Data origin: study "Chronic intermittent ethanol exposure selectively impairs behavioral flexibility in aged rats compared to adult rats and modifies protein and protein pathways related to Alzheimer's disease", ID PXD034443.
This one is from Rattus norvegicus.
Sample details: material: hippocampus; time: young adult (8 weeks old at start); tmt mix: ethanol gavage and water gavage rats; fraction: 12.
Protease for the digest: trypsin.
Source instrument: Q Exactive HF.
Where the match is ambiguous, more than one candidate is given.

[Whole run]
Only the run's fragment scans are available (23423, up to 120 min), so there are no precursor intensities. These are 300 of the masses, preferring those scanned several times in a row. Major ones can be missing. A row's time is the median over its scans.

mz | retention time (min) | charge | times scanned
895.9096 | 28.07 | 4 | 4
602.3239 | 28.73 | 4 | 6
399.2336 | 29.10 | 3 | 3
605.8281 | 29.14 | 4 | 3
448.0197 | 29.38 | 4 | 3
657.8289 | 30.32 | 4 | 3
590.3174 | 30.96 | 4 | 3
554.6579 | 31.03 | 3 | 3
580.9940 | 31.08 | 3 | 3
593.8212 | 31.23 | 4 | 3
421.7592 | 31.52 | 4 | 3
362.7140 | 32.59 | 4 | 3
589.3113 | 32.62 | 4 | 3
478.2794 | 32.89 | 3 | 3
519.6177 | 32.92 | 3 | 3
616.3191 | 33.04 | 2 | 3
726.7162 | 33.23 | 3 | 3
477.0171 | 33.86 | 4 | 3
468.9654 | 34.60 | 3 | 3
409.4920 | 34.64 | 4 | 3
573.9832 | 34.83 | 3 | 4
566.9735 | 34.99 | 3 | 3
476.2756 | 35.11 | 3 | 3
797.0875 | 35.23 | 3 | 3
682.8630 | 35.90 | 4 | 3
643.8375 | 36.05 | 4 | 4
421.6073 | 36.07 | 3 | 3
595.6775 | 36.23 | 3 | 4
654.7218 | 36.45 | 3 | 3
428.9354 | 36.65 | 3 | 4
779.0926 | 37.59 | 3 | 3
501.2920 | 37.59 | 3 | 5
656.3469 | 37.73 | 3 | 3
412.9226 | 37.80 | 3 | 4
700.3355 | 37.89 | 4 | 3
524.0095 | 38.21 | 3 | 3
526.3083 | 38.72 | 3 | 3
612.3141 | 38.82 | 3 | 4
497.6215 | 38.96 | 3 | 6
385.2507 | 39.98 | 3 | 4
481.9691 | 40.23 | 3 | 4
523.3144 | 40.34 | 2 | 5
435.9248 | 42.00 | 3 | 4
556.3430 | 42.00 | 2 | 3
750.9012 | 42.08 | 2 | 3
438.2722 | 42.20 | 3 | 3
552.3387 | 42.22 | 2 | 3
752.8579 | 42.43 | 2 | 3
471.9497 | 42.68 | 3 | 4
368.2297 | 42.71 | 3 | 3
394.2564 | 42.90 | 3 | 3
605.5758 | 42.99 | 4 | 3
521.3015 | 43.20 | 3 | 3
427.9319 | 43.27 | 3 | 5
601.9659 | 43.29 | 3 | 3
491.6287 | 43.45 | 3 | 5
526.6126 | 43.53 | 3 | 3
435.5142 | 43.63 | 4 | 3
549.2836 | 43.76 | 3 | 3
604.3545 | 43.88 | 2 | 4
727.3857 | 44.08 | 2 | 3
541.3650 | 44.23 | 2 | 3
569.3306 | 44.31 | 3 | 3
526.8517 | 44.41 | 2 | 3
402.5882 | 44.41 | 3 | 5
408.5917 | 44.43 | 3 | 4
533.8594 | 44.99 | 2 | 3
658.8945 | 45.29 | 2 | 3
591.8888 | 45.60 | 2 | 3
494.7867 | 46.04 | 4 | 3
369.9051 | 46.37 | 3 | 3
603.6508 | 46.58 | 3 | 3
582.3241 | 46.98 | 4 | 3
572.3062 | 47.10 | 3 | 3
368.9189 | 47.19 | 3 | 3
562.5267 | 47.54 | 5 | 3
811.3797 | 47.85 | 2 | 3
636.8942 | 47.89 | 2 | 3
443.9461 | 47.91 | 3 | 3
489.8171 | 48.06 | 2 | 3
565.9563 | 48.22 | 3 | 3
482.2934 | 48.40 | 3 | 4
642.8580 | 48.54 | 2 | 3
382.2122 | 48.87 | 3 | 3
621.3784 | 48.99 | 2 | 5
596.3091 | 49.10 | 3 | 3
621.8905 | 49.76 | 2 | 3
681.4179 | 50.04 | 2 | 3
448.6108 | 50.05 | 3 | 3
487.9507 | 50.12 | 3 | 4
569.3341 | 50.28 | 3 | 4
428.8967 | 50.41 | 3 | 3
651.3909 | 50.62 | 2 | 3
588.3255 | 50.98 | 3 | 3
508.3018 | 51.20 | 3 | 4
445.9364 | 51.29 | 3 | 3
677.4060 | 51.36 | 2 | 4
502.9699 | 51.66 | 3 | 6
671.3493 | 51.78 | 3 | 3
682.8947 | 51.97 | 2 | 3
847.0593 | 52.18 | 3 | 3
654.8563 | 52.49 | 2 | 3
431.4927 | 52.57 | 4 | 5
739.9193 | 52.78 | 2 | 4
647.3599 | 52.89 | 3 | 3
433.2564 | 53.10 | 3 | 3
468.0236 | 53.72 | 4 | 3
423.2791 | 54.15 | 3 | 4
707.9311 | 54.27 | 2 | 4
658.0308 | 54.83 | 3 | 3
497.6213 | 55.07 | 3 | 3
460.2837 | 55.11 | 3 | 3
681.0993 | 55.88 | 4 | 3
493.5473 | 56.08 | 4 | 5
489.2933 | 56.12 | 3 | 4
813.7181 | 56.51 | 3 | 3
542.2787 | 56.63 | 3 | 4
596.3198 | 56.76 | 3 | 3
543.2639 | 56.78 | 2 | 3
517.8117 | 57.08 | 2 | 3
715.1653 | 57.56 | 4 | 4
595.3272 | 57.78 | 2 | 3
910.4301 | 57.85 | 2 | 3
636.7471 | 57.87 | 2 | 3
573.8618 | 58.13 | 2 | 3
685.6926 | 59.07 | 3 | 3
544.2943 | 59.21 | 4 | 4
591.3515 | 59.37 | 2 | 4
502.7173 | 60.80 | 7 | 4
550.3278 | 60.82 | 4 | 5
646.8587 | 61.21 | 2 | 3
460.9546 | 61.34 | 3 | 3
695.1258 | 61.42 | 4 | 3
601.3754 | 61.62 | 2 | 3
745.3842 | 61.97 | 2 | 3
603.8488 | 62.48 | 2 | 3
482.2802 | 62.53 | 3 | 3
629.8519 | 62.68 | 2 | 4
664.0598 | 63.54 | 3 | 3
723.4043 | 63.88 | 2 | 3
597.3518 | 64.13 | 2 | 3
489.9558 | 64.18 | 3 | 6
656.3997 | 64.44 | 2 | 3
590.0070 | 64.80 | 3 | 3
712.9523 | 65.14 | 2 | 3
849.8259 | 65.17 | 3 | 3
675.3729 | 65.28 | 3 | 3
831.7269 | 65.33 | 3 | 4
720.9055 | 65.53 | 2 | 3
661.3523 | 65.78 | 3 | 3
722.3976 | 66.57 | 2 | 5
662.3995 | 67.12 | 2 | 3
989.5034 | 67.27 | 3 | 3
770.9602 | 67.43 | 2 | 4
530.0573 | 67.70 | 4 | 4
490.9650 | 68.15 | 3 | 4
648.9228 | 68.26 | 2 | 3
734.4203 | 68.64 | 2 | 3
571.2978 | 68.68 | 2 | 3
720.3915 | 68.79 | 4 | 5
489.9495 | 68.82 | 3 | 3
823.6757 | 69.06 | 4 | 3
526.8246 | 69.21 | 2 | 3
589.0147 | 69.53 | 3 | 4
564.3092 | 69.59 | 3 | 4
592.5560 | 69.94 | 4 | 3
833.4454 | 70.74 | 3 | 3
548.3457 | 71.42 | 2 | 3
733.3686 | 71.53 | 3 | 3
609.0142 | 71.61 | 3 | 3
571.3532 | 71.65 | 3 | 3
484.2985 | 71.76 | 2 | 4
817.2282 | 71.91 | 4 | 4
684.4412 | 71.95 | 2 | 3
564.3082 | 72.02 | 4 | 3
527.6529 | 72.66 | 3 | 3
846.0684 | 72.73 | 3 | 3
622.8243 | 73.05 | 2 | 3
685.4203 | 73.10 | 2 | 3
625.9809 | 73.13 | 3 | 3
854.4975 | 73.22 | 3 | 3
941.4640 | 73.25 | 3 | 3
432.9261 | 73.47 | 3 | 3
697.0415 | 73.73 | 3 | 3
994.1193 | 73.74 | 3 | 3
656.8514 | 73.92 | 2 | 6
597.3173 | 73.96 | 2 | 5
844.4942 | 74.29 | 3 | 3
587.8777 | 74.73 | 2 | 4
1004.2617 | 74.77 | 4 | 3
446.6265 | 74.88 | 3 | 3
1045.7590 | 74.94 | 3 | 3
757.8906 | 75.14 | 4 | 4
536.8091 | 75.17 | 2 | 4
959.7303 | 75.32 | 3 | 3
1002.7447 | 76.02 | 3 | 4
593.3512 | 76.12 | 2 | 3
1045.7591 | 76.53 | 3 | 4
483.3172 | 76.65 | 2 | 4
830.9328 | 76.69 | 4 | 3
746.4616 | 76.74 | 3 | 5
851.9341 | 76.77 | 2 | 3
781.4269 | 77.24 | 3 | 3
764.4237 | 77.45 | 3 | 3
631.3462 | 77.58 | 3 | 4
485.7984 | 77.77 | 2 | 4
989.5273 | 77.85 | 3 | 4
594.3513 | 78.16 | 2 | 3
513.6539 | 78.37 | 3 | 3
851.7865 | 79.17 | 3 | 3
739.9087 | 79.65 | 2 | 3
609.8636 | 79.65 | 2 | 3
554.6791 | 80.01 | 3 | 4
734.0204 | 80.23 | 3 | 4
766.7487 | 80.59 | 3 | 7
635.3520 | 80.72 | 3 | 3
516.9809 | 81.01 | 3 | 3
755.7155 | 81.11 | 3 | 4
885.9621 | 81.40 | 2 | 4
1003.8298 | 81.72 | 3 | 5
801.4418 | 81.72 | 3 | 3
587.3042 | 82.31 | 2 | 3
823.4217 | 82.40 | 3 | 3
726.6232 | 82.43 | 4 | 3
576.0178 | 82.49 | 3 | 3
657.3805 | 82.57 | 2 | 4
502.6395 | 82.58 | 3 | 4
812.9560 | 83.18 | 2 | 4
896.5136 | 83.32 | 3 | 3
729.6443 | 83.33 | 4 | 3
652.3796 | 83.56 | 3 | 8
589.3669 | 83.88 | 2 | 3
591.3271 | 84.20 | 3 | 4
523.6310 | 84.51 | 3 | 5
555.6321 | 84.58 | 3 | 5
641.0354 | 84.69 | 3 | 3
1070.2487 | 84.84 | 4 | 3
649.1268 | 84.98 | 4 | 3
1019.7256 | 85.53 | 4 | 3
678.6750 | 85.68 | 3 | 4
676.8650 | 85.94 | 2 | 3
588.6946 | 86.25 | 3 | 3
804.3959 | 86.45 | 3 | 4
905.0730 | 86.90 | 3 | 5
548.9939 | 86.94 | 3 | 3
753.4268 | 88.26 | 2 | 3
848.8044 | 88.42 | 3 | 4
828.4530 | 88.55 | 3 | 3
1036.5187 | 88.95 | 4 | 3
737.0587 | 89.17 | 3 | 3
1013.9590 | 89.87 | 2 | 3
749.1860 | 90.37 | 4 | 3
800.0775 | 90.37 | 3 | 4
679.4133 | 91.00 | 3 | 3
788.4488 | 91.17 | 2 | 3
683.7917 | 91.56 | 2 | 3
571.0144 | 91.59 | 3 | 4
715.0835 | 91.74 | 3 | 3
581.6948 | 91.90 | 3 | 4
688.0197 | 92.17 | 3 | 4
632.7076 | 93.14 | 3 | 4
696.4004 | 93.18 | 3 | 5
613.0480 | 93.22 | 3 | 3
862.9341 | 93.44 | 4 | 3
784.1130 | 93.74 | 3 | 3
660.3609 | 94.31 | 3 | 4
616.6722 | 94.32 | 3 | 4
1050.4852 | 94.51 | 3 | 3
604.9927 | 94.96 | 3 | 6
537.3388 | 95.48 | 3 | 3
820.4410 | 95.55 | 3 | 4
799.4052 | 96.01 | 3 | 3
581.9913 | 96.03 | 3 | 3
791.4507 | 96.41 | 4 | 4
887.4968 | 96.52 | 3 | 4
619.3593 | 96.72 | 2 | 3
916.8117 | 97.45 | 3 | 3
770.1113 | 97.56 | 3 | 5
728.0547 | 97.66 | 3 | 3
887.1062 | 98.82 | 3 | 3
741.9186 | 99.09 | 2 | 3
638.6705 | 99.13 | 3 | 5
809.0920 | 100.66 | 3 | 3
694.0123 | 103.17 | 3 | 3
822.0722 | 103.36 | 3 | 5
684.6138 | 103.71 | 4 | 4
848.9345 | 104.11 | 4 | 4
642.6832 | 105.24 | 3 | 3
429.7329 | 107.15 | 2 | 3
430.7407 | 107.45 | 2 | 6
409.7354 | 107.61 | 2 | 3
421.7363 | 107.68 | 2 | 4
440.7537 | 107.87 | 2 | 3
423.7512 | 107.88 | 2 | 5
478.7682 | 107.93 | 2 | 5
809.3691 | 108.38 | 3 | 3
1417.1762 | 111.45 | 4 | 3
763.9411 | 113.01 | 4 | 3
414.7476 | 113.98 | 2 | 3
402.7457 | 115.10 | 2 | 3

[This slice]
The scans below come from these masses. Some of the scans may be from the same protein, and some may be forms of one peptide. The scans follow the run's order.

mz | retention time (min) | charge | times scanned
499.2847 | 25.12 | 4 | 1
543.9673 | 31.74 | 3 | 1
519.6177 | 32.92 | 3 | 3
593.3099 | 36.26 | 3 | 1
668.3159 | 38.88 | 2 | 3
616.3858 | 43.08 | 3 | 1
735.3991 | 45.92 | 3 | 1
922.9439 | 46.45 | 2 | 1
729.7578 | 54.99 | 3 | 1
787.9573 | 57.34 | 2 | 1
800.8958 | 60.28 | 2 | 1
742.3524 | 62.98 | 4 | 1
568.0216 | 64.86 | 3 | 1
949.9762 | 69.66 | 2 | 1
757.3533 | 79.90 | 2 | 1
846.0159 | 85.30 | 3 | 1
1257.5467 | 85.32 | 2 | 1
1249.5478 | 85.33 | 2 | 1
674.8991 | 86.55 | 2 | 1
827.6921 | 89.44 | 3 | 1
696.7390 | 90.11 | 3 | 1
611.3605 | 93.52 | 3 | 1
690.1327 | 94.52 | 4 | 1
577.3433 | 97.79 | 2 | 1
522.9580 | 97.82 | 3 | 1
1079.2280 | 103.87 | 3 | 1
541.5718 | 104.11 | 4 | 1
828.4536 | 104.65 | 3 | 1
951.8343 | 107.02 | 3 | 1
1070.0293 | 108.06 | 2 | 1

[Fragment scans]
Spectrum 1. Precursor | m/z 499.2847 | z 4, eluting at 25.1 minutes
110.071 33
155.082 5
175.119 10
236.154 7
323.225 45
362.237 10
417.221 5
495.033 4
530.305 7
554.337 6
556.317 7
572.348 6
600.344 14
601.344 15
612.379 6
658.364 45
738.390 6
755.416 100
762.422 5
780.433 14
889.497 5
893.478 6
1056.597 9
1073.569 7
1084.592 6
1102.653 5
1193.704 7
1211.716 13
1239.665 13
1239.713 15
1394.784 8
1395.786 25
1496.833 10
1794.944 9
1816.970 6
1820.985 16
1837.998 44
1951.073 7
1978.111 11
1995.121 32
Rank 1: not identified

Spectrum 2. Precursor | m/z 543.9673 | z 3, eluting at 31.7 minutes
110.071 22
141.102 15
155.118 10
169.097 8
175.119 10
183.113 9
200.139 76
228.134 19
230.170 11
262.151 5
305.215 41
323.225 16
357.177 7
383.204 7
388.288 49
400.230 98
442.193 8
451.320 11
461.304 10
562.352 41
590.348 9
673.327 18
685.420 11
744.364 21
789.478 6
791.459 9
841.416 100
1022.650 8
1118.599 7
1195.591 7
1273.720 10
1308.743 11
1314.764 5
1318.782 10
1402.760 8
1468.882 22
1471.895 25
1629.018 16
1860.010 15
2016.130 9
Rank 1: NIEK(+304.21)PAGTDPAGR
Probability: 0.99
Alternative assignments: none close
Peak assignments: y1 175.119, y4 400.230, y7 673.327, y8 744.364, y9 841.416, y10 1273.720, y11 1402.760, b2 228.134, b3 357.177, b4 789.478, y4-NH3 383.204, a2 200.139, internal PA-CO 141.102, internal PA 169.097, internal PAGTD 442.193, internal EK(+304.21) 562.352, whole tag 305.215

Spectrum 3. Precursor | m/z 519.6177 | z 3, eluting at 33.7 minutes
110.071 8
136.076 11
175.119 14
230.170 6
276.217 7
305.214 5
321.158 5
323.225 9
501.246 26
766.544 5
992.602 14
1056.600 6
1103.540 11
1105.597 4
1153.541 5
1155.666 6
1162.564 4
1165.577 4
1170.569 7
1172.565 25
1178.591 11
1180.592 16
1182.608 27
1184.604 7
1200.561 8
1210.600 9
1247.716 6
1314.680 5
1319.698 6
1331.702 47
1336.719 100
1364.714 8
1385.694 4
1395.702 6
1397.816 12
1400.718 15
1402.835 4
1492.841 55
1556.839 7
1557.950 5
Rank 1: (+304.21)-M(+15.99)K(+304.21)GDYYR
Probability: 0.90
Alternative assignments: none close
Peak assignments: y1 175.119, y3 501.246, y6 1105.597, b4 1056.600, y2-NH3 321.158, b4-CH4SO 992.602, b5-CH4SO 1155.666, b6-H2O 1364.714, precursor 1556.839, Imm-Y 136.076, whole tag 305.214

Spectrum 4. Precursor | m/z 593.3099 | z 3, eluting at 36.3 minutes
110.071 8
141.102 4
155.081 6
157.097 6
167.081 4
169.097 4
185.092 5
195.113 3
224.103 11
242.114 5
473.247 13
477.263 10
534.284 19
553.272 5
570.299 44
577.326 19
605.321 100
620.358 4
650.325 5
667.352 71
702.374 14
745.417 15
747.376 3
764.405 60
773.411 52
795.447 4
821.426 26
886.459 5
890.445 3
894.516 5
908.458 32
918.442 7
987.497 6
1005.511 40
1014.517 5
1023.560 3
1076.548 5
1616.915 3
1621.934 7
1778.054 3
Rank 1: (+304.21)-GDGAPAPSGPPPPGSGR
Probability: 0.99
Alternative assignments: none close
Peak assignments: y5 473.247, y6 570.299, y7 667.352, y8 764.405, y9 821.426, y10 908.458, y11 1005.511, y12 1076.548, b2 477.263, b3 534.284, b4 605.321, b5 702.374, b6 773.411, b9 1014.517, y6-NH3 553.272, y7-NH3 650.325, y8-NH3 747.376, y10-H2O 890.445, y11-H2O 987.497, a4 577.326, a6 745.417, internal AP-CO 141.102, internal GP 155.081, internal PS-CO 157.097, internal PS-H2O 167.081, internal AP 169.097, internal PS 185.092, internal PP 195.113, internal PSG-H2O 224.103, internal PSG 242.114

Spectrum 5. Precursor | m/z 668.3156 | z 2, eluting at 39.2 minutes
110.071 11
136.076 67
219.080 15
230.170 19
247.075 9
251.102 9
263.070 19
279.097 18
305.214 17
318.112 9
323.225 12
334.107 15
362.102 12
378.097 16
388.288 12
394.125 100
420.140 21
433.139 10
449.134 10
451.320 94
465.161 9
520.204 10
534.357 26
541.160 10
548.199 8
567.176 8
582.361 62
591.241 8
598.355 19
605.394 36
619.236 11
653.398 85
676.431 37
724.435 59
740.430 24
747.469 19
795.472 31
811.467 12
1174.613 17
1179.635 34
Rank 1: YDDM(+15.99)AAAMK(+304.21)
Probability: 0.99
Alternative assignments: none close
Peak assignments: y1 451.320, y2 582.361, y3 653.398, y4 724.435, y5 795.472, b2 279.097, b3 394.125, b4 541.160, b5-CH4SO 548.199, b6-CH4SO 619.236, a2 251.102, internal M(+15.99)A 219.080, internal DM(+15.99) 263.070, internal DM(+15.99)A 334.107, internal DDM(+15.99) 378.097, internal DDM(+15.99)A 449.134, Imm-Y 136.076, whole tag 305.214

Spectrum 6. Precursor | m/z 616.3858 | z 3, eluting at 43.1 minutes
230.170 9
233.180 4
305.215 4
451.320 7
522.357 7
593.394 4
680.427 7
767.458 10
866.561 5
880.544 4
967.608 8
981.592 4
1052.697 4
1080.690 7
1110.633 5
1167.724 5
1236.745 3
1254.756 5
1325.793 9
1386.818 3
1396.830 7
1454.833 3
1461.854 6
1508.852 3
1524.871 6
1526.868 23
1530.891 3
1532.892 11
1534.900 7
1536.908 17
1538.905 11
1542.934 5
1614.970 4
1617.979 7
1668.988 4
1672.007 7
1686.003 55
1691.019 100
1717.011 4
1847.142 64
Rank 1: (+304.21)-K(+304.21)ETLSSAAK(+304.21)
Probability: 0.99
Alternative assignments: none close
Peak assignments: y1 451.320, y2 522.357, y3 593.394, y4 680.427, y5 767.458, y6 880.544, y7 981.592, y8 1110.633, b2 866.561, b3 967.608, b4 1080.690, b5 1167.724, b6 1254.756, b7 1325.793, b8 1396.830, b6-H2O 1236.745, a4 1052.697, precursor 1847.142, whole tag 305.215

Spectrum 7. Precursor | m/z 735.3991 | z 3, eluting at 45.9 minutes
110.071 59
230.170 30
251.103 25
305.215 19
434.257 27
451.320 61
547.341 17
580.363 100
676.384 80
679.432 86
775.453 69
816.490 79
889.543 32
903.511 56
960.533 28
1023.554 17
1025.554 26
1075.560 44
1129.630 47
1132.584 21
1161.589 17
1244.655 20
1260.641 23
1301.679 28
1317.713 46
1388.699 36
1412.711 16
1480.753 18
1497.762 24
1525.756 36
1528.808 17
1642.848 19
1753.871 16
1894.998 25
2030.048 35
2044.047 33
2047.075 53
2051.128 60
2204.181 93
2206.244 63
Rank 1: (+304.21)-ELEVQGN(+0.98)GQQHVEK(+304.21)
Probability: 0.99
Alternative assignments: none close
Peak assignments: y1 451.320, y2 580.363, y3 679.432, y4 816.490, y7 1129.630, y8 1244.655, y9 1301.679, y11 1528.808, b1 434.257, b2 547.341, b3 676.384, b4 775.453, b5 903.511, b6 960.533, b7 1075.560, b8 1132.584, b9 1260.641, b10 1388.699, b11 1525.756, b13 1753.871, y10-NH3 1412.711, a11 1497.762, precursor 2204.181, Imm-H 110.071, whole tag 305.215

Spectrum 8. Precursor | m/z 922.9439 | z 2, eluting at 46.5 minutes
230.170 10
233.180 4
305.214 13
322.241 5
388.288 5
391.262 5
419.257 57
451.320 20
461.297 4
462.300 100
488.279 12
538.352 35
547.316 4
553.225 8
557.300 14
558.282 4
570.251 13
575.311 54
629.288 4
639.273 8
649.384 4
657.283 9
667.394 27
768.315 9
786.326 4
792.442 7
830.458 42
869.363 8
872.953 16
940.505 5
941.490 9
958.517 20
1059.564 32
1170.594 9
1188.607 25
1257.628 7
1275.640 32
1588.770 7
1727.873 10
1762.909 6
Rank 1: (+304.21)-NC(+47.98)SETQYESK(+304.21)
Probability: 0.90
Alternative assignments: none close
Peak assignments: y1 451.320, y2 538.352, y3 667.394, y4 830.458, y5 958.517, y6 1059.564, y7 1188.607, y8 1275.640, b1 419.257, b2 570.251, b3 657.283, b4 786.326, y3-H2O 649.384, y5-H2O 940.505, y5-NH3 941.490, y7-H2O 1170.594, y8-H2O 1257.628, b2-NH3 553.225, b3-H2O 639.273, b4-H2O 768.315, b5-H2O 869.363, a1 391.262, a3 629.288, whole tag 305.214

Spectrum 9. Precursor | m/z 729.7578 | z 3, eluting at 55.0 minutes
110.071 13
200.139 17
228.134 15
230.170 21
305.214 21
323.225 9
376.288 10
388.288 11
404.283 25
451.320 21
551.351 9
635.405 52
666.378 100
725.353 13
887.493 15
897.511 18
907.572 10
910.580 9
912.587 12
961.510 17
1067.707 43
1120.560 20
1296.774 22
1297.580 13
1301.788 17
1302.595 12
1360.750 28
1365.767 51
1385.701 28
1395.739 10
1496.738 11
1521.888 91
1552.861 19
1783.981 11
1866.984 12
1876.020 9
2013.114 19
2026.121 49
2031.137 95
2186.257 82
Rank 1: (+304.21)-VFDPQNDK(+304.21)PSK(+304.21)
Probability: 0.99
Alternative assignments: none close
Peak assignments: y1 451.320, y3 635.405, y4 1067.707, y6 1296.774, y8 1521.888, y10 1783.981, b1 404.283, b2 551.351, b3 666.378, b7 1120.560, b8 1552.861, a1 376.288, internal PQNDK(+304.21) 887.493, whole tag 305.214

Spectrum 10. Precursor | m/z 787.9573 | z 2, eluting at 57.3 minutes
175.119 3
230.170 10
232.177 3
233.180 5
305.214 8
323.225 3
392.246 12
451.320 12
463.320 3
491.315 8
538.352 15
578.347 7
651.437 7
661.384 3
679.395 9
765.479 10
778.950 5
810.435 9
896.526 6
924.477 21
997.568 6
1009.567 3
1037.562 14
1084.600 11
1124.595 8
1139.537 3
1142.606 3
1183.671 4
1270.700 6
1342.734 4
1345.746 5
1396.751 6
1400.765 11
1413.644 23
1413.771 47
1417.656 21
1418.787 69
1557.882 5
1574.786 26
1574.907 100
Rank 1: (+304.21)-SVSTMNLSK(+304.21)
Probability: 0.99
Alternative assignments: none close
Peak assignments: y1 451.320, y2 538.352, y3 651.437, y4 765.479, y5 896.526, y6 997.568, y7 1084.600, y8 1183.671, b1 392.246, b2 491.315, b3 578.347, b4 679.395, b5 810.435, b6 924.477, b7 1037.562, b8 1124.595, b4-H2O 661.384, a2 463.320, a7 1009.567, precursor-H2O²⁺ 778.950, precursor 1574.907, whole tag 305.214

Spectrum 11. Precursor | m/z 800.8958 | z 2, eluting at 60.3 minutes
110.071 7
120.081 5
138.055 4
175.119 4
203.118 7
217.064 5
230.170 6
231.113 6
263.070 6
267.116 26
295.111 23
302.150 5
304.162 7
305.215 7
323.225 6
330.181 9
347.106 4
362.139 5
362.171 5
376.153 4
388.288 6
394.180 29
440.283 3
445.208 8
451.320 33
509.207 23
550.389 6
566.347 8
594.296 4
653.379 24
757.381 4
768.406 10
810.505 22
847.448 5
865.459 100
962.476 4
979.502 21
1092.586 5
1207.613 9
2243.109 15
Rank 1: M(+15.99)FVDLNPDSDK(+304.21)
Probability: 0.99
Alternative assignments: none close
Peak assignments: y1 451.320, y2 566.347, y3 653.379, y4 768.406, y5 865.459, y6 979.502, y7 1092.586, y8 1207.613, b2 295.111, b3 394.180, b4 509.207, y5-H2O 847.448, y6-NH3 962.476, b2-CH4SO 231.113, b3-CH4SO 330.181, b4-CH4SO 445.208, a2 267.116, internal FVD 362.171, Imm-F 120.081, whole tag 305.215

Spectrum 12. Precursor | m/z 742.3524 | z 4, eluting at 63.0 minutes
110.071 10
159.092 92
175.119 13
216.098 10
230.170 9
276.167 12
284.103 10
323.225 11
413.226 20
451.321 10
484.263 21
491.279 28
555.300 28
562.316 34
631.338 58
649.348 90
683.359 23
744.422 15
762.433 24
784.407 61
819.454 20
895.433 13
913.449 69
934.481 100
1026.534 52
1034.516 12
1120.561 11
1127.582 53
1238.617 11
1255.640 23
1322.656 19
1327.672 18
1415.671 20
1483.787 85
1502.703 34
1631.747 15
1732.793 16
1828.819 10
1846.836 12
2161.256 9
Rank 1: (+304.21)-ADASLGDWNTESC(+57.02)QTLETQAAHTR
Probability: 0.99
Alternative assignments: none close
Peak assignments: y1 175.119, y2 276.167, y3 413.226, y4 484.263, y5 555.300, y6 683.359, y7 784.407, y8 913.449, y9 1026.534, y10 1127.582, y11 1255.640, y12 1415.671, y13 1502.703, y14 1631.747, y15 1732.793, y16 1846.836, b2 491.279, b3 562.316, b4 649.348, b5 762.433, b6 819.454, b7 934.481, b8 1120.561, y8-H2O 895.433, y11-NH3 1238.617, y16-H2O 1828.819, b4-H2O 631.338, b5-H2O 744.422, internal NT 216.098, Imm-H 110.071, Imm-W 159.092

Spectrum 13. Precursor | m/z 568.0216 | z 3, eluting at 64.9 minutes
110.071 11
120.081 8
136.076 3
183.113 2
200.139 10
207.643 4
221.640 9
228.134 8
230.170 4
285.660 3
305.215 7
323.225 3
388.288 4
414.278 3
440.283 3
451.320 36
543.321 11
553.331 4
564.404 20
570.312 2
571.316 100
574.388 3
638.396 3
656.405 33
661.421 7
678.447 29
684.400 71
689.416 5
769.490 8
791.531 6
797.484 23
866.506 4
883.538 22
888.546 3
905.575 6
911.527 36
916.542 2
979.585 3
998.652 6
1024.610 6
Rank 1: (+304.21)-HEIININLK(+304.21)
Probability: 0.99
Alternative assignments: none close
Peak assignments: y1 451.320, y2 564.404, y3 678.447, y4 791.531, y5 905.575, b1²⁺ 221.640, b2 571.316, b3 684.400, b4 797.484, b5 911.527, b6 1024.610, y3-NH3 661.421, y5-NH3 888.546, a1 414.278, a2 543.321, a3 656.405, a4 769.490, a5 883.538, internal IN-CO 200.139, internal IN 228.134, Imm-H 110.071, whole tag 305.215

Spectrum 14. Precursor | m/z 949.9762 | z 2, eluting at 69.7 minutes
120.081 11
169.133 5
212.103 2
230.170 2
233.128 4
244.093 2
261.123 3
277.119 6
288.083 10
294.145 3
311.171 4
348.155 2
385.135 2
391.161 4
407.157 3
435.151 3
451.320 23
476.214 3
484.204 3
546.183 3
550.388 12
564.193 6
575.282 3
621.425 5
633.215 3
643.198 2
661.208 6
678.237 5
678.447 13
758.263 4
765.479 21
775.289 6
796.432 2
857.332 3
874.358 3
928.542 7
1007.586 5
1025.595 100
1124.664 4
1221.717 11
Rank 1: DGDFENPVPYSGAVK(+304.21)
Probability: 0.99
Alternative assignments: none close
Peak assignments: y1 451.320, y2 550.388, y3 621.425, y4 678.447, y5 765.479, y6 928.542, y7 1025.595, y8 1124.664, y9 1221.717, b3 288.083, b4 435.151, b5 564.193, b6 678.237, b7 775.289, b8 874.358, y7-H2O 1007.586, b5-H2O 546.183, b6-NH3 661.208, b7-NH3 758.263, b8-NH3 857.332, a4 407.157, internal NP 212.103, internal PY-CO 233.128, internal EN 244.093, internal PY 261.123, internal FE 277.119, internal NPV 311.171, internal PYS 348.155, internal FEN 391.161, internal PYSGA 476.214, internal PYSGAV 575.282, Imm-F 120.081

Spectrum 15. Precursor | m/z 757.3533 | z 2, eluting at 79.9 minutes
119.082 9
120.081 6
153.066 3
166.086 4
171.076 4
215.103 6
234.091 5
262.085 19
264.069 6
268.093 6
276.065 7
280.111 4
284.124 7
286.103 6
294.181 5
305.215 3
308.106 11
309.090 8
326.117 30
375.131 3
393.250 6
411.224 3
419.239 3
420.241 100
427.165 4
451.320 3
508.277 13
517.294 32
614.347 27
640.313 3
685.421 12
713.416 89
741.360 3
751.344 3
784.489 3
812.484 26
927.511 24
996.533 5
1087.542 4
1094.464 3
Rank 1: (+304.21)-DPPVVDC(+57.02)TC(+57.02)F
Probability: 0.99
Alternative assignments: none close
Peak assignments: y1 166.086, y2 326.117, y3 427.165, y9 1094.464, b1 420.241, b2 517.294, b3 614.347, b4 713.416, b5 812.484, b6 927.511, b7 1087.542, y2-H2O 308.106, a4 685.421, a5 784.489, internal VD 215.103, internal C(+57.02)T-CO 234.091, internal C(+57.02)T 262.085, internal DC(+57.02) 276.065, internal PPV 294.181, internal VDC(+57.02) 375.131, internal PPVV 393.250, internal PVVD 411.224, internal PPVVD 508.277, Imm-F 120.081, whole tag 305.215

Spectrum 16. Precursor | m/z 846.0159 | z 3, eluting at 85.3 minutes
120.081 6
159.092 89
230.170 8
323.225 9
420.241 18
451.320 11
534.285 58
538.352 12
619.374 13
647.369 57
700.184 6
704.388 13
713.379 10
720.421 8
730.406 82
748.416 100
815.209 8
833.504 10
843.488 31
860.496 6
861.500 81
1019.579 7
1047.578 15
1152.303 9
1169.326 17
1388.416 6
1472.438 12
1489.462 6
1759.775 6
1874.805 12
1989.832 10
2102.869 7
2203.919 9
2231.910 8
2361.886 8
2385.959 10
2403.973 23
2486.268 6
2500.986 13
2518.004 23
Rank 1: (+304.21)-DNLTLWTSDQQDDDGGEGNN + a calcium ion in place of two protons (+37.947 Da) (site open)
Probability: 0.90
Alternative assignments: none close
Peak assignments: y13 1388.416, y14 1489.462, b1 420.241, b2 534.285, b3 647.369, b4 748.416, b5 861.500, b6 1047.578, b12 1759.775, b13 1874.805, b14 1989.832, b19 2403.973, y11-NH3 1169.326, y14-NH3 1472.438, b4-H2O 730.406, b5-H2O 843.488, b19-H2O 2385.959, a3 619.374, a4 720.421, a5 833.504, a6 1019.579, Imm-W 159.092

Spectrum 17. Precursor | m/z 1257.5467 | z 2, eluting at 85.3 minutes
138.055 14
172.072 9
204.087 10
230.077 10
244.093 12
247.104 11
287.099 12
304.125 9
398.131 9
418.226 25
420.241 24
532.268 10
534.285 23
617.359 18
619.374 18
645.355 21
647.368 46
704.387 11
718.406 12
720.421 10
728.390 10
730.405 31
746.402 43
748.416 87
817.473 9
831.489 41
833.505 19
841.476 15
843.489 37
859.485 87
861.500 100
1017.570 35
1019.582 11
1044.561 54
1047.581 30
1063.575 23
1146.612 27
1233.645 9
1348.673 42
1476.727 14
Rank 1: (+304.21)-DNLTLW(+15.99)TSDQQDDDGGEGNN
Probability: 0.40
Alternative assignments: none close
Peak assignments: y2 247.104, y3 304.125, b1 420.241, b2 534.285, b3 647.368, b4 748.416, b5 861.500, b6 1063.575, y2-NH3 230.077, y3-NH3 287.099, b4-H2O 730.405, b5-H2O 843.489, b7-H2O 1146.612, b8-H2O 1233.645, b9-H2O 1348.673, b10-H2O 1476.727, a3 619.374, a4 720.421, a5 833.505, internal GN 172.072, internal DQ 244.093

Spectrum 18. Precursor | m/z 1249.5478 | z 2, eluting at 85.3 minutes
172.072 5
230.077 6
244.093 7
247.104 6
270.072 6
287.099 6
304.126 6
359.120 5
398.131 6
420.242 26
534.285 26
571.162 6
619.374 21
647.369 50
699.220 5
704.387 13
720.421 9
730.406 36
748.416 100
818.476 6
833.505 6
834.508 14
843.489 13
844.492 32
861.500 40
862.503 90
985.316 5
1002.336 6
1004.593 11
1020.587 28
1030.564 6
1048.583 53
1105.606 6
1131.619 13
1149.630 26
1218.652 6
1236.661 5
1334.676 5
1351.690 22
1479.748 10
Relative to scan 16, this peptide measures about 37.94 Da lighter. Shared peaks include scan 16's b1, b2, b3, b4 and b5.
Rank 1: (+304.21)-DNLTLWTSDQQDDDGGEGNN
Probability: 0.90
Alternative assignments: none close
Peak assignments: y2 247.104, y3 304.126, b1 420.242, b2 534.285, b3 647.369, b4 748.416, b5 861.500, y2-NH3 230.077, y3-NH3 287.099, y10-H2O 1002.336, b4-H2O 730.406, b5-H2O 843.489, a3 619.374, a4 720.421, a5 833.505, internal GN 172.072, internal DQ 244.093, internal QDD 359.120

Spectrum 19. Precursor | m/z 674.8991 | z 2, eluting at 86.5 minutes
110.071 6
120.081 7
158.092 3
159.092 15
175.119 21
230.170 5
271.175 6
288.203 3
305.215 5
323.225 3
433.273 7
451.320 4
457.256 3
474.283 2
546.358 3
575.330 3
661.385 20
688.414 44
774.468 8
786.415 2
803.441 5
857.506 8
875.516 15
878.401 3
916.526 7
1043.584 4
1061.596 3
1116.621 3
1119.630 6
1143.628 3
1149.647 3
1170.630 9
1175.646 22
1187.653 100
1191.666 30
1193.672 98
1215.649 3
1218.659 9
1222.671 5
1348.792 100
Rank 1: (+304.21)-QLDLTWLR
Probability: 0.99
Alternative assignments: none close
Peak assignments: y1 175.119, y2 288.203, y3 474.283, y4 575.330, y5 688.414, y6 803.441, y7 916.526, b1 433.273, b2 546.358, b3 661.385, b4 774.468, b5 875.516, b6 1061.596, y1-NH3 158.092, y2-NH3 271.175, y3-NH3 457.256, y6-NH3 786.415, b5-H2O 857.506, b6-H2O 1043.584, precursor 1348.792, Imm-W 159.092, whole tag 305.215

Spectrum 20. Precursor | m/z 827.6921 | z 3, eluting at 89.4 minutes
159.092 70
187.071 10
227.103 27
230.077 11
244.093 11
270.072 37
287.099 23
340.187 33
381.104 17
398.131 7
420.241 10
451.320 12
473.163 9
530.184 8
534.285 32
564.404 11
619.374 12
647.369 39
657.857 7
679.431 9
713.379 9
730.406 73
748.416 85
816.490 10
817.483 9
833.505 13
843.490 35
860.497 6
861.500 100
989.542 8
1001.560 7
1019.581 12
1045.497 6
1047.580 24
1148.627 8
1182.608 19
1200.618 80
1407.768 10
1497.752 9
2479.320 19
Rank 1: (+304.21)-DNLTLWTSDQQDDDGGEGN(-17.03)N
Probability: 0.35
Alternative assignments: (+304.21)-DNLTLWTSDQQDDDGGEGNN(-17.03) [0.35]
Peak assignments (first sequence): y2 230.077, y3 287.099, y5 473.163, y6 530.184, b1 420.241, b2 534.285, b3 647.369, b4 748.416, b5 861.500, b6 1047.580, b7 1148.627, y3-NH3 270.072, y4-H2O 398.131, b4-H2O 730.406, b5-H2O 843.490, a3 619.374, a5 833.505, a6 1019.581, internal GE 187.071, internal DQ 244.093, Imm-W 159.092

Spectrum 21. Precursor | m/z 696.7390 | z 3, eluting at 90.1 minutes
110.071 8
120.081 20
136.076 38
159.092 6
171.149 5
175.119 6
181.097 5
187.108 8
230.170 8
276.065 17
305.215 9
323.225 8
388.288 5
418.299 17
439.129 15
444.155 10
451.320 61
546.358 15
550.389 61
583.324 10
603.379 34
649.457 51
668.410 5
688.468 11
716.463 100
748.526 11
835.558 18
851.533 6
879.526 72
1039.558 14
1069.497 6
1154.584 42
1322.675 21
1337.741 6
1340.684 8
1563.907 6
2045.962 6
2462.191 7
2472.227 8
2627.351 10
Rank 1: (+304.21)-LQGLYC(+57.02)DVSVVVK(+304.21)
Probability: 0.99
Alternative assignments: none close
Peak assignments: y1 451.320, y2 550.389, y3 649.457, y4 748.526, y5 835.558, b1 418.299, b2 546.358, b3 603.379, b4 716.463, b5 879.526, b6 1039.558, b7 1154.584, b9 1340.684, b9-H2O 1322.675, a4 688.468, a5 851.533, internal VS 187.108, internal C(+57.02)D 276.065, internal YC(+57.02)D 439.129, Imm-Y 136.076, whole tag 305.215

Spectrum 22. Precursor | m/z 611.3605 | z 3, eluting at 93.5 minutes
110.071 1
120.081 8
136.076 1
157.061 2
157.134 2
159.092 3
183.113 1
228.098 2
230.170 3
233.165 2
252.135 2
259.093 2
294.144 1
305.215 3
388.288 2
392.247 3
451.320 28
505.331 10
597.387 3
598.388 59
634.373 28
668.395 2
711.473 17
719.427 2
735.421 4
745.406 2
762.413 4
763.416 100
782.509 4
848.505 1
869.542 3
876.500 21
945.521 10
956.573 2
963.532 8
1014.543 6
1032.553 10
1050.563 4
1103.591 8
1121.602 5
Rank 1: (+304.21)-SLEELSSAIFK(+304.21)
Probability: 0.99
Alternative assignments: none close
Peak assignments: y1 451.320, y2 598.388, y3 711.473, y4 782.509, y5 869.542, y6 956.573, b1 392.247, b2 505.331, b3 634.373, b4 763.416, b5 876.500, b6 963.532, b7 1050.563, b8 1121.602, b4-H2O 745.406, b6-H2O 945.521, b7-H2O 1032.553, b8-H2O 1103.591, a4 735.421, a5 848.505, internal EE 259.093, Imm-F 120.081, whole tag 305.215

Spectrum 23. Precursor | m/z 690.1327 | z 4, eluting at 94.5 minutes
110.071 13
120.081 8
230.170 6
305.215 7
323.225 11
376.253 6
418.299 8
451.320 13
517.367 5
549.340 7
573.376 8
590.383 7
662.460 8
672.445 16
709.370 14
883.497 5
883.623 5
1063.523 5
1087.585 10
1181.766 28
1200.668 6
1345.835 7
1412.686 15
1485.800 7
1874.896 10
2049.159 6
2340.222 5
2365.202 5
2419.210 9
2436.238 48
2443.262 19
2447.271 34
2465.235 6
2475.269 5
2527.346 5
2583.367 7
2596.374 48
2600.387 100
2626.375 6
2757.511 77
Rank 1: (+304.21)-LMC(+57.02)PQEIVDYIADK(+304.21)K(+304.21) with a sodium ion in place of a proton (+21.982 Da) (unlocalised)
Probability: 0.90
Alternative assignments: none close
Peak assignments: y1 451.320, y2 883.623, y6 1345.835, y12 2049.159, y14 2340.222, b1 418.299, b2 549.340, b3 709.370, b6 1063.523, b9 1412.686, b13 1874.896, precursor 2757.511, whole tag 305.215

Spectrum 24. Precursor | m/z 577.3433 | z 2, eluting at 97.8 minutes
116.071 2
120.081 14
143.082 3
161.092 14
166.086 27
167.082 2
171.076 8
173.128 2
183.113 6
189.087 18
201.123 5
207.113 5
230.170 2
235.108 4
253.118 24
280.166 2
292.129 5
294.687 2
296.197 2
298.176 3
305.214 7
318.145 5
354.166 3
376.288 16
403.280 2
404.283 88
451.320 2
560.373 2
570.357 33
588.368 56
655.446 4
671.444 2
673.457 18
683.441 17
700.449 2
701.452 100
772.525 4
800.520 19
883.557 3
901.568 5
Rank 1: (+304.21)-VPSLVTSF
Probability: 0.99
Alternative assignments: none close
Peak assignments: y1 166.086, y2 253.118, y3 354.166, b1 404.283, b3 588.368, b4 701.452, b5 800.520, b6 901.568, y2-H2O 235.108, b3-H2O 570.357, b4-H2O 683.441, b6-H2O 883.557, a1 376.288, a3 560.373, a4 673.457, a5 772.525, internal TS-CO 161.092, internal TS-H2O 171.076, internal SL-CO 173.128, internal SL-H2O 183.113, internal TS 189.087, internal SL 201.123, internal PSL-H2O 280.166, internal PSL 298.176, Imm-F 120.081, whole tag 305.214

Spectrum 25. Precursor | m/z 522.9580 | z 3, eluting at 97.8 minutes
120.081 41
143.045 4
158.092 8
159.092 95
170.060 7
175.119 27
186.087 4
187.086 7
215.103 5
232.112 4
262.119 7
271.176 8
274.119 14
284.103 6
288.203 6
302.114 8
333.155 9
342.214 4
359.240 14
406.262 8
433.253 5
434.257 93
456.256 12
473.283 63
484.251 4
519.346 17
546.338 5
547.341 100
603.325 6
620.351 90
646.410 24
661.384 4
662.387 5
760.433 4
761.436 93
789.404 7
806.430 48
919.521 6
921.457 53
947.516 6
Rank 1: (+304.21)-EIVDWFNALR
Probability: 0.99
Alternative assignments: none close
Peak assignments: y1 175.119, y2 288.203, y3 359.240, y4 473.283, y5 620.351, y6 806.430, y7 921.457, b1 434.257, b2 547.341, b3 646.410, b4 761.436, b5 947.516, y1-NH3 158.092, y2-NH3 271.176, y3-NH3 342.214, y4-NH3 456.256, y5-NH3 603.325, y6-NH3 789.404, a1 406.262, a2 519.346, a5 919.521, internal NA 186.087, internal VD 215.103, internal FN 262.119, internal DW-CO 274.119, internal DW 302.114, internal FNA 333.155, Imm-F 120.081, Imm-W 159.092

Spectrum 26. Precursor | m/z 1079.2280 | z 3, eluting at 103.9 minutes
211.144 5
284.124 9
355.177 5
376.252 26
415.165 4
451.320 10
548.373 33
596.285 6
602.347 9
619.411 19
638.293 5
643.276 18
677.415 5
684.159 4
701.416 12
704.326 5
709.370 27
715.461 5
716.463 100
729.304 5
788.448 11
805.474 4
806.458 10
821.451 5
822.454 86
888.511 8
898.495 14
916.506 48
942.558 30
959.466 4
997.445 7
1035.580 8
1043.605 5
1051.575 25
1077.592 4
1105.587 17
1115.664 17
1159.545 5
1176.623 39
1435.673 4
Rank 1: (+304.21)-C(+57.02)MLLPWAPADMLDLSSSTPEPPAK(+304.21)
Probability: 0.90
Alternative assignments: none close
Peak assignments: y1 451.320, y3 619.411, y4 716.463, y6 942.558, y7 1043.605, b2 596.285, b3 709.370, b4 822.454, b6 1105.587, b7 1176.623, a6 1077.592, internal LP 211.144, internal PAD 284.124, internal PWA 355.177, internal PADM 415.165, internal PWAPAD 638.293, internal PADMLD 643.276

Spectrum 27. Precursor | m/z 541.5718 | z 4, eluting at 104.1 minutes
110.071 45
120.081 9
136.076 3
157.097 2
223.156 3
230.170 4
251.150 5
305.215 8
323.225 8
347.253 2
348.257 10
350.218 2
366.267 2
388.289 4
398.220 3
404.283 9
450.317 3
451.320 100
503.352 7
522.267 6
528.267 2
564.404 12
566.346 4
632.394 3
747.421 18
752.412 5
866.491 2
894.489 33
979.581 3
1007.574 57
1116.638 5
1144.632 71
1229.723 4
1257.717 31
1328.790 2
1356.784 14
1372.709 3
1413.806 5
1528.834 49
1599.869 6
Rank 1: (+304.21)-VVEDFIHLVGDALK(+304.21)
Probability: 0.99
Alternative assignments: none close
Peak assignments: y1 451.320, y2 564.404, b1 404.283, b2 503.352, b3 632.394, b4 747.421, b5 894.489, b6 1007.574, b7 1144.632, b8 1257.717, b9 1356.784, b10 1413.806, b11 1528.834, b12 1599.869, a5 866.491, a6 979.581, a7 1116.638, a8 1229.723, a9 1328.790, internal VG 157.097, internal IH-CO 223.156, internal IH 251.150, internal HLV 350.218, internal FIH 398.220, Imm-H 110.071, Imm-F 120.081, whole tag 305.215

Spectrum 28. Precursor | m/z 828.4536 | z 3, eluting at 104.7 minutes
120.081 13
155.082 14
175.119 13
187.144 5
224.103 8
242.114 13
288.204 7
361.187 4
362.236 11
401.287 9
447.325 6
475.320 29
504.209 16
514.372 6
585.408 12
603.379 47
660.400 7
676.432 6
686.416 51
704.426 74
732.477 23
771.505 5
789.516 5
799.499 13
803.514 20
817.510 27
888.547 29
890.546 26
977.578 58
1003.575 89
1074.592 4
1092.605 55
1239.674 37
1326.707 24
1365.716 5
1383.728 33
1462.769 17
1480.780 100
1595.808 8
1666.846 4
Rank 1: (+304.21)-GIQTLADPGSFDSSAFALLLR
Probability: 0.99
Alternative assignments: none close
Peak assignments: y1 175.119, y2 288.204, y3 401.287, y4 514.372, y5 585.408, y6 732.477, y7 803.514, y8 890.546, y9 977.578, y10 1092.605, y11 1239.674, y12 1326.707, y13 1383.728, y14 1480.780, y15 1595.808, y16 1666.846, b1 362.236, b2 475.320, b3 603.379, b4 704.426, b5 817.510, b6 888.547, b7 1003.575, y10-H2O 1074.592, y13-H2O 1365.716, y14-H2O 1462.769, b4-H2O 686.416, b5-H2O 799.499, a2 447.325, a4 676.432, a5 789.516, internal PG 155.082, internal PGS-H2O 224.103, internal PGS 242.114, internal PGSFD 504.209, Imm-F 120.081

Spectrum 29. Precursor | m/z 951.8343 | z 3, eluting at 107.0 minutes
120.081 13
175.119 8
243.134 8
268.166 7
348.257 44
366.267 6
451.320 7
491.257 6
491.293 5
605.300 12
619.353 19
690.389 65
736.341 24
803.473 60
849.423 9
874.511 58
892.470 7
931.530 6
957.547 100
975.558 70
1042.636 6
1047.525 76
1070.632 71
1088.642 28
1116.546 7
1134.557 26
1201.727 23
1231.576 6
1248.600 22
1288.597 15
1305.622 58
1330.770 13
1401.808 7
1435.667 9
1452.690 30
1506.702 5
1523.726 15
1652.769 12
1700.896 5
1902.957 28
Rank 1: (+304.21)-WQALATLLEAFGNSPTIMNGSATR
Probability: 0.99
Alternative assignments: none close
Peak assignments: y1 175.119, y5 491.257, y6 605.300, y7 736.341, y8 849.423, y10 1047.525, y11 1134.557, y12 1248.600, y13 1305.622, y14 1452.690, y15 1523.726, y16 1652.769, b1 491.293, b2 619.353, b3 690.389, b4 803.473, b5 874.511, b6 975.558, b7 1088.642, b8 1201.727, b9 1330.770, b10 1401.808, y11-H2O 1116.546, y12-NH3 1231.576, y13-NH3 1288.597, y14-NH3 1435.667, y15-NH3 1506.702, b6-H2O 957.547, b7-H2O 1070.632, internal LE 243.134, Imm-F 120.081

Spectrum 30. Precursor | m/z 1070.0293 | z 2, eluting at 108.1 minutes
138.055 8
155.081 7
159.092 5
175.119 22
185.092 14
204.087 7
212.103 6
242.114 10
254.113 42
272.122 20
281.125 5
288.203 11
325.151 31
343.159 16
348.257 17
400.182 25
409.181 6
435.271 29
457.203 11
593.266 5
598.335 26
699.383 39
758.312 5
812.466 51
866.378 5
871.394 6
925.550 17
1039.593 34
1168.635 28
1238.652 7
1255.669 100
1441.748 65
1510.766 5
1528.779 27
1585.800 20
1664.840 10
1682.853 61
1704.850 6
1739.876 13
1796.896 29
Rank 1: (+42.01)-AASAGGPGSWSENILTYFLR
Probability: 0.99
Alternative assignments: none close
Peak assignments: y1 175.119, y2 288.203, y3 435.271, y4 598.335, y5 699.383, y6 812.466, y7 925.550, y8 1039.593, y9 1168.635, y10 1255.669, y11 1441.748, y12 1528.779, y13 1585.800, y14 1682.853, y15 1739.876, y16 1796.896, b2 185.092, b3 272.122, b4 343.159, b5 400.182, b6 457.203, y10-NH3 1238.652, y12-H2O 1510.766, y14-H2O 1664.840, b3-H2O 254.113, b4-H2O 325.151, b8-H2O 593.266, b10-H2O 866.378, internal GP 155.081, internal GGP 212.103, internal PGS 242.114, Imm-W 159.092

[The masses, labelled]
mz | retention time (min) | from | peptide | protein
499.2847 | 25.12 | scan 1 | no label | -
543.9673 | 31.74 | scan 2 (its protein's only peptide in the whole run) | NIEK(+304.21)PAGTDPAGR | Dcc (rests on one peptide)
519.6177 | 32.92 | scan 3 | (+304.21)-M(+15.99)K(+304.21)GDYYR | Ywhag (or a close relative)
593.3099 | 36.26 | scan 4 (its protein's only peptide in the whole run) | (+304.21)-GDGAPAPSGPPPPGSGR | Reep1 (rests on one peptide)
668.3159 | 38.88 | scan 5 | YDDM(+15.99)AAAMK(+304.21) | Ywhag (or a close relative)
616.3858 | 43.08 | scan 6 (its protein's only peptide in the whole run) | (+304.21)-K(+304.21)ETLSSAAK(+304.21) | Eml4 (rests on one peptide)
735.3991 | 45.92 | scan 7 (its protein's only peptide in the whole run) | (+304.21)-ELEVQGN(+0.98)GQQHVEK(+304.21) | Plxna2 (rests on one peptide)
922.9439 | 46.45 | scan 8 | (+304.21)-NC(+47.98)SETQYESK(+304.21) | Ywhag
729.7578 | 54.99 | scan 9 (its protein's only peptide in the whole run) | (+304.21)-VFDPQNDK(+304.21)PSK(+304.21) | Arpc3 (rests on one peptide)
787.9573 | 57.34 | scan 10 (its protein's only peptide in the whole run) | (+304.21)-SVSTMNLSK(+304.21) | Map7 (rests on one peptide)
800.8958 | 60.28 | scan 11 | M(+15.99)FVDLNPDSDK(+304.21) | Gna11 (or a close relative)
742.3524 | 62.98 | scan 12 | (+304.21)-ADASLGDWNTESC(+57.02)QTLETQAAHTR | Adgrb2
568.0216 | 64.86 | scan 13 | (+304.21)-HEIININLK(+304.21) | Gsto1 (or a close relative)
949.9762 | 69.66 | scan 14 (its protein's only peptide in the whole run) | DGDFENPVPYSGAVK(+304.21) | Erp29 (rests on one peptide)
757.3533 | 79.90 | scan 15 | (+304.21)-DPPVVDC(+57.02)TC(+57.02)F | Slc17a7
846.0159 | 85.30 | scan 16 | (+304.21)-DNLTLWTSDQQDDDGGEGNN and a calcium ion in place of two protons (+37.947 Da), position not fixed by the fragments | Ywhag
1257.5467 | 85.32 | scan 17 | (+304.21)-DNLTLW(+15.99)TSDQQDDDGGEGNN (only a guess) | Ywhag, if the peptide is right
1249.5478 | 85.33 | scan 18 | (+304.21)-DNLTLWTSDQQDDDGGEGNN | Ywhag
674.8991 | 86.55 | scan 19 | (+304.21)-QLDLTWLR | Adgrb2
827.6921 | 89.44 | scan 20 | (+304.21)-DNLTLWTSDQQDDDGGEGN(-17.03)N (only a guess) | Ywhag, if the peptide is right
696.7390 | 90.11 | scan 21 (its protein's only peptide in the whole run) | (+304.21)-LQGLYC(+57.02)DVSVVVK(+304.21) | Nacc1 (rests on one peptide)
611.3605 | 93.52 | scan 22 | (+304.21)-SLEELSSAIFK(+304.21) | Myo18a
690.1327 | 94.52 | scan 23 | (+304.21)-LMC(+57.02)PQEIVDYIADK(+304.21)K(+304.21) with a sodium ion in place of a proton (+21.982 Da) (unlocalised) | Ndufab1
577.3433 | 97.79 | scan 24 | (+304.21)-VPSLVTSF | Gsto1
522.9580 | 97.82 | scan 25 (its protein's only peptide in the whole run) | (+304.21)-EIVDWFNALR | Adap1 (rests on one peptide)
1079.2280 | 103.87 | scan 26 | (+304.21)-C(+57.02)MLLPWAPADMLDLSSSTPEPPAK(+304.21) | Ttll12
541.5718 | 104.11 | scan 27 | (+304.21)-VVEDFIHLVGDALK(+304.21) | Adgrb2
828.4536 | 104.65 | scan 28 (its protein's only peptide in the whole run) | (+304.21)-GIQTLADPGSFDSSAFALLLR | Commd3 (rests on one peptide)
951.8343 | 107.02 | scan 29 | (+304.21)-WQALATLLEAFGNSPTIMNGSATR | Myo18a
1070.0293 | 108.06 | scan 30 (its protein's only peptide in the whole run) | (+42.01)-AASAGGPGSWSENILTYFLR | Fam151b (rests on one peptide)

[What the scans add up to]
- Scans 3, 5, 8, 16 and 18: 4 peptides of 14-3-3 protein gamma (Ywhag, P61983). These scans cover residues 20-28, 111-120, 126-132 and 228-247 of its 247 residues. 2 of the peptides could also come from a close relative. Scans 17 and 20 may belong here too.
- Scans 12, 19 and 27: 3 peptides of Adhesion G protein-coupled receptor B2 (Adgrb2, D3ZN99). These scans cover residues 687-700, 875-898 and 1327-1334 of its 1560 residues.
- Scans 13 and 24: 2 peptides of Glutathione S-transferase omega-1 (Gsto1, Q9Z339). These scans cover residues 49-57 and 123-130 of its 241 residues. 1 of the peptides could also come from a close relative.
- Scans 22 and 29: 2 peptides of Unconventional myosin-XVIIIa (Myo18a, D3ZFD0). These scans cover residues 532-555 and 705-715 of its 2044 residues.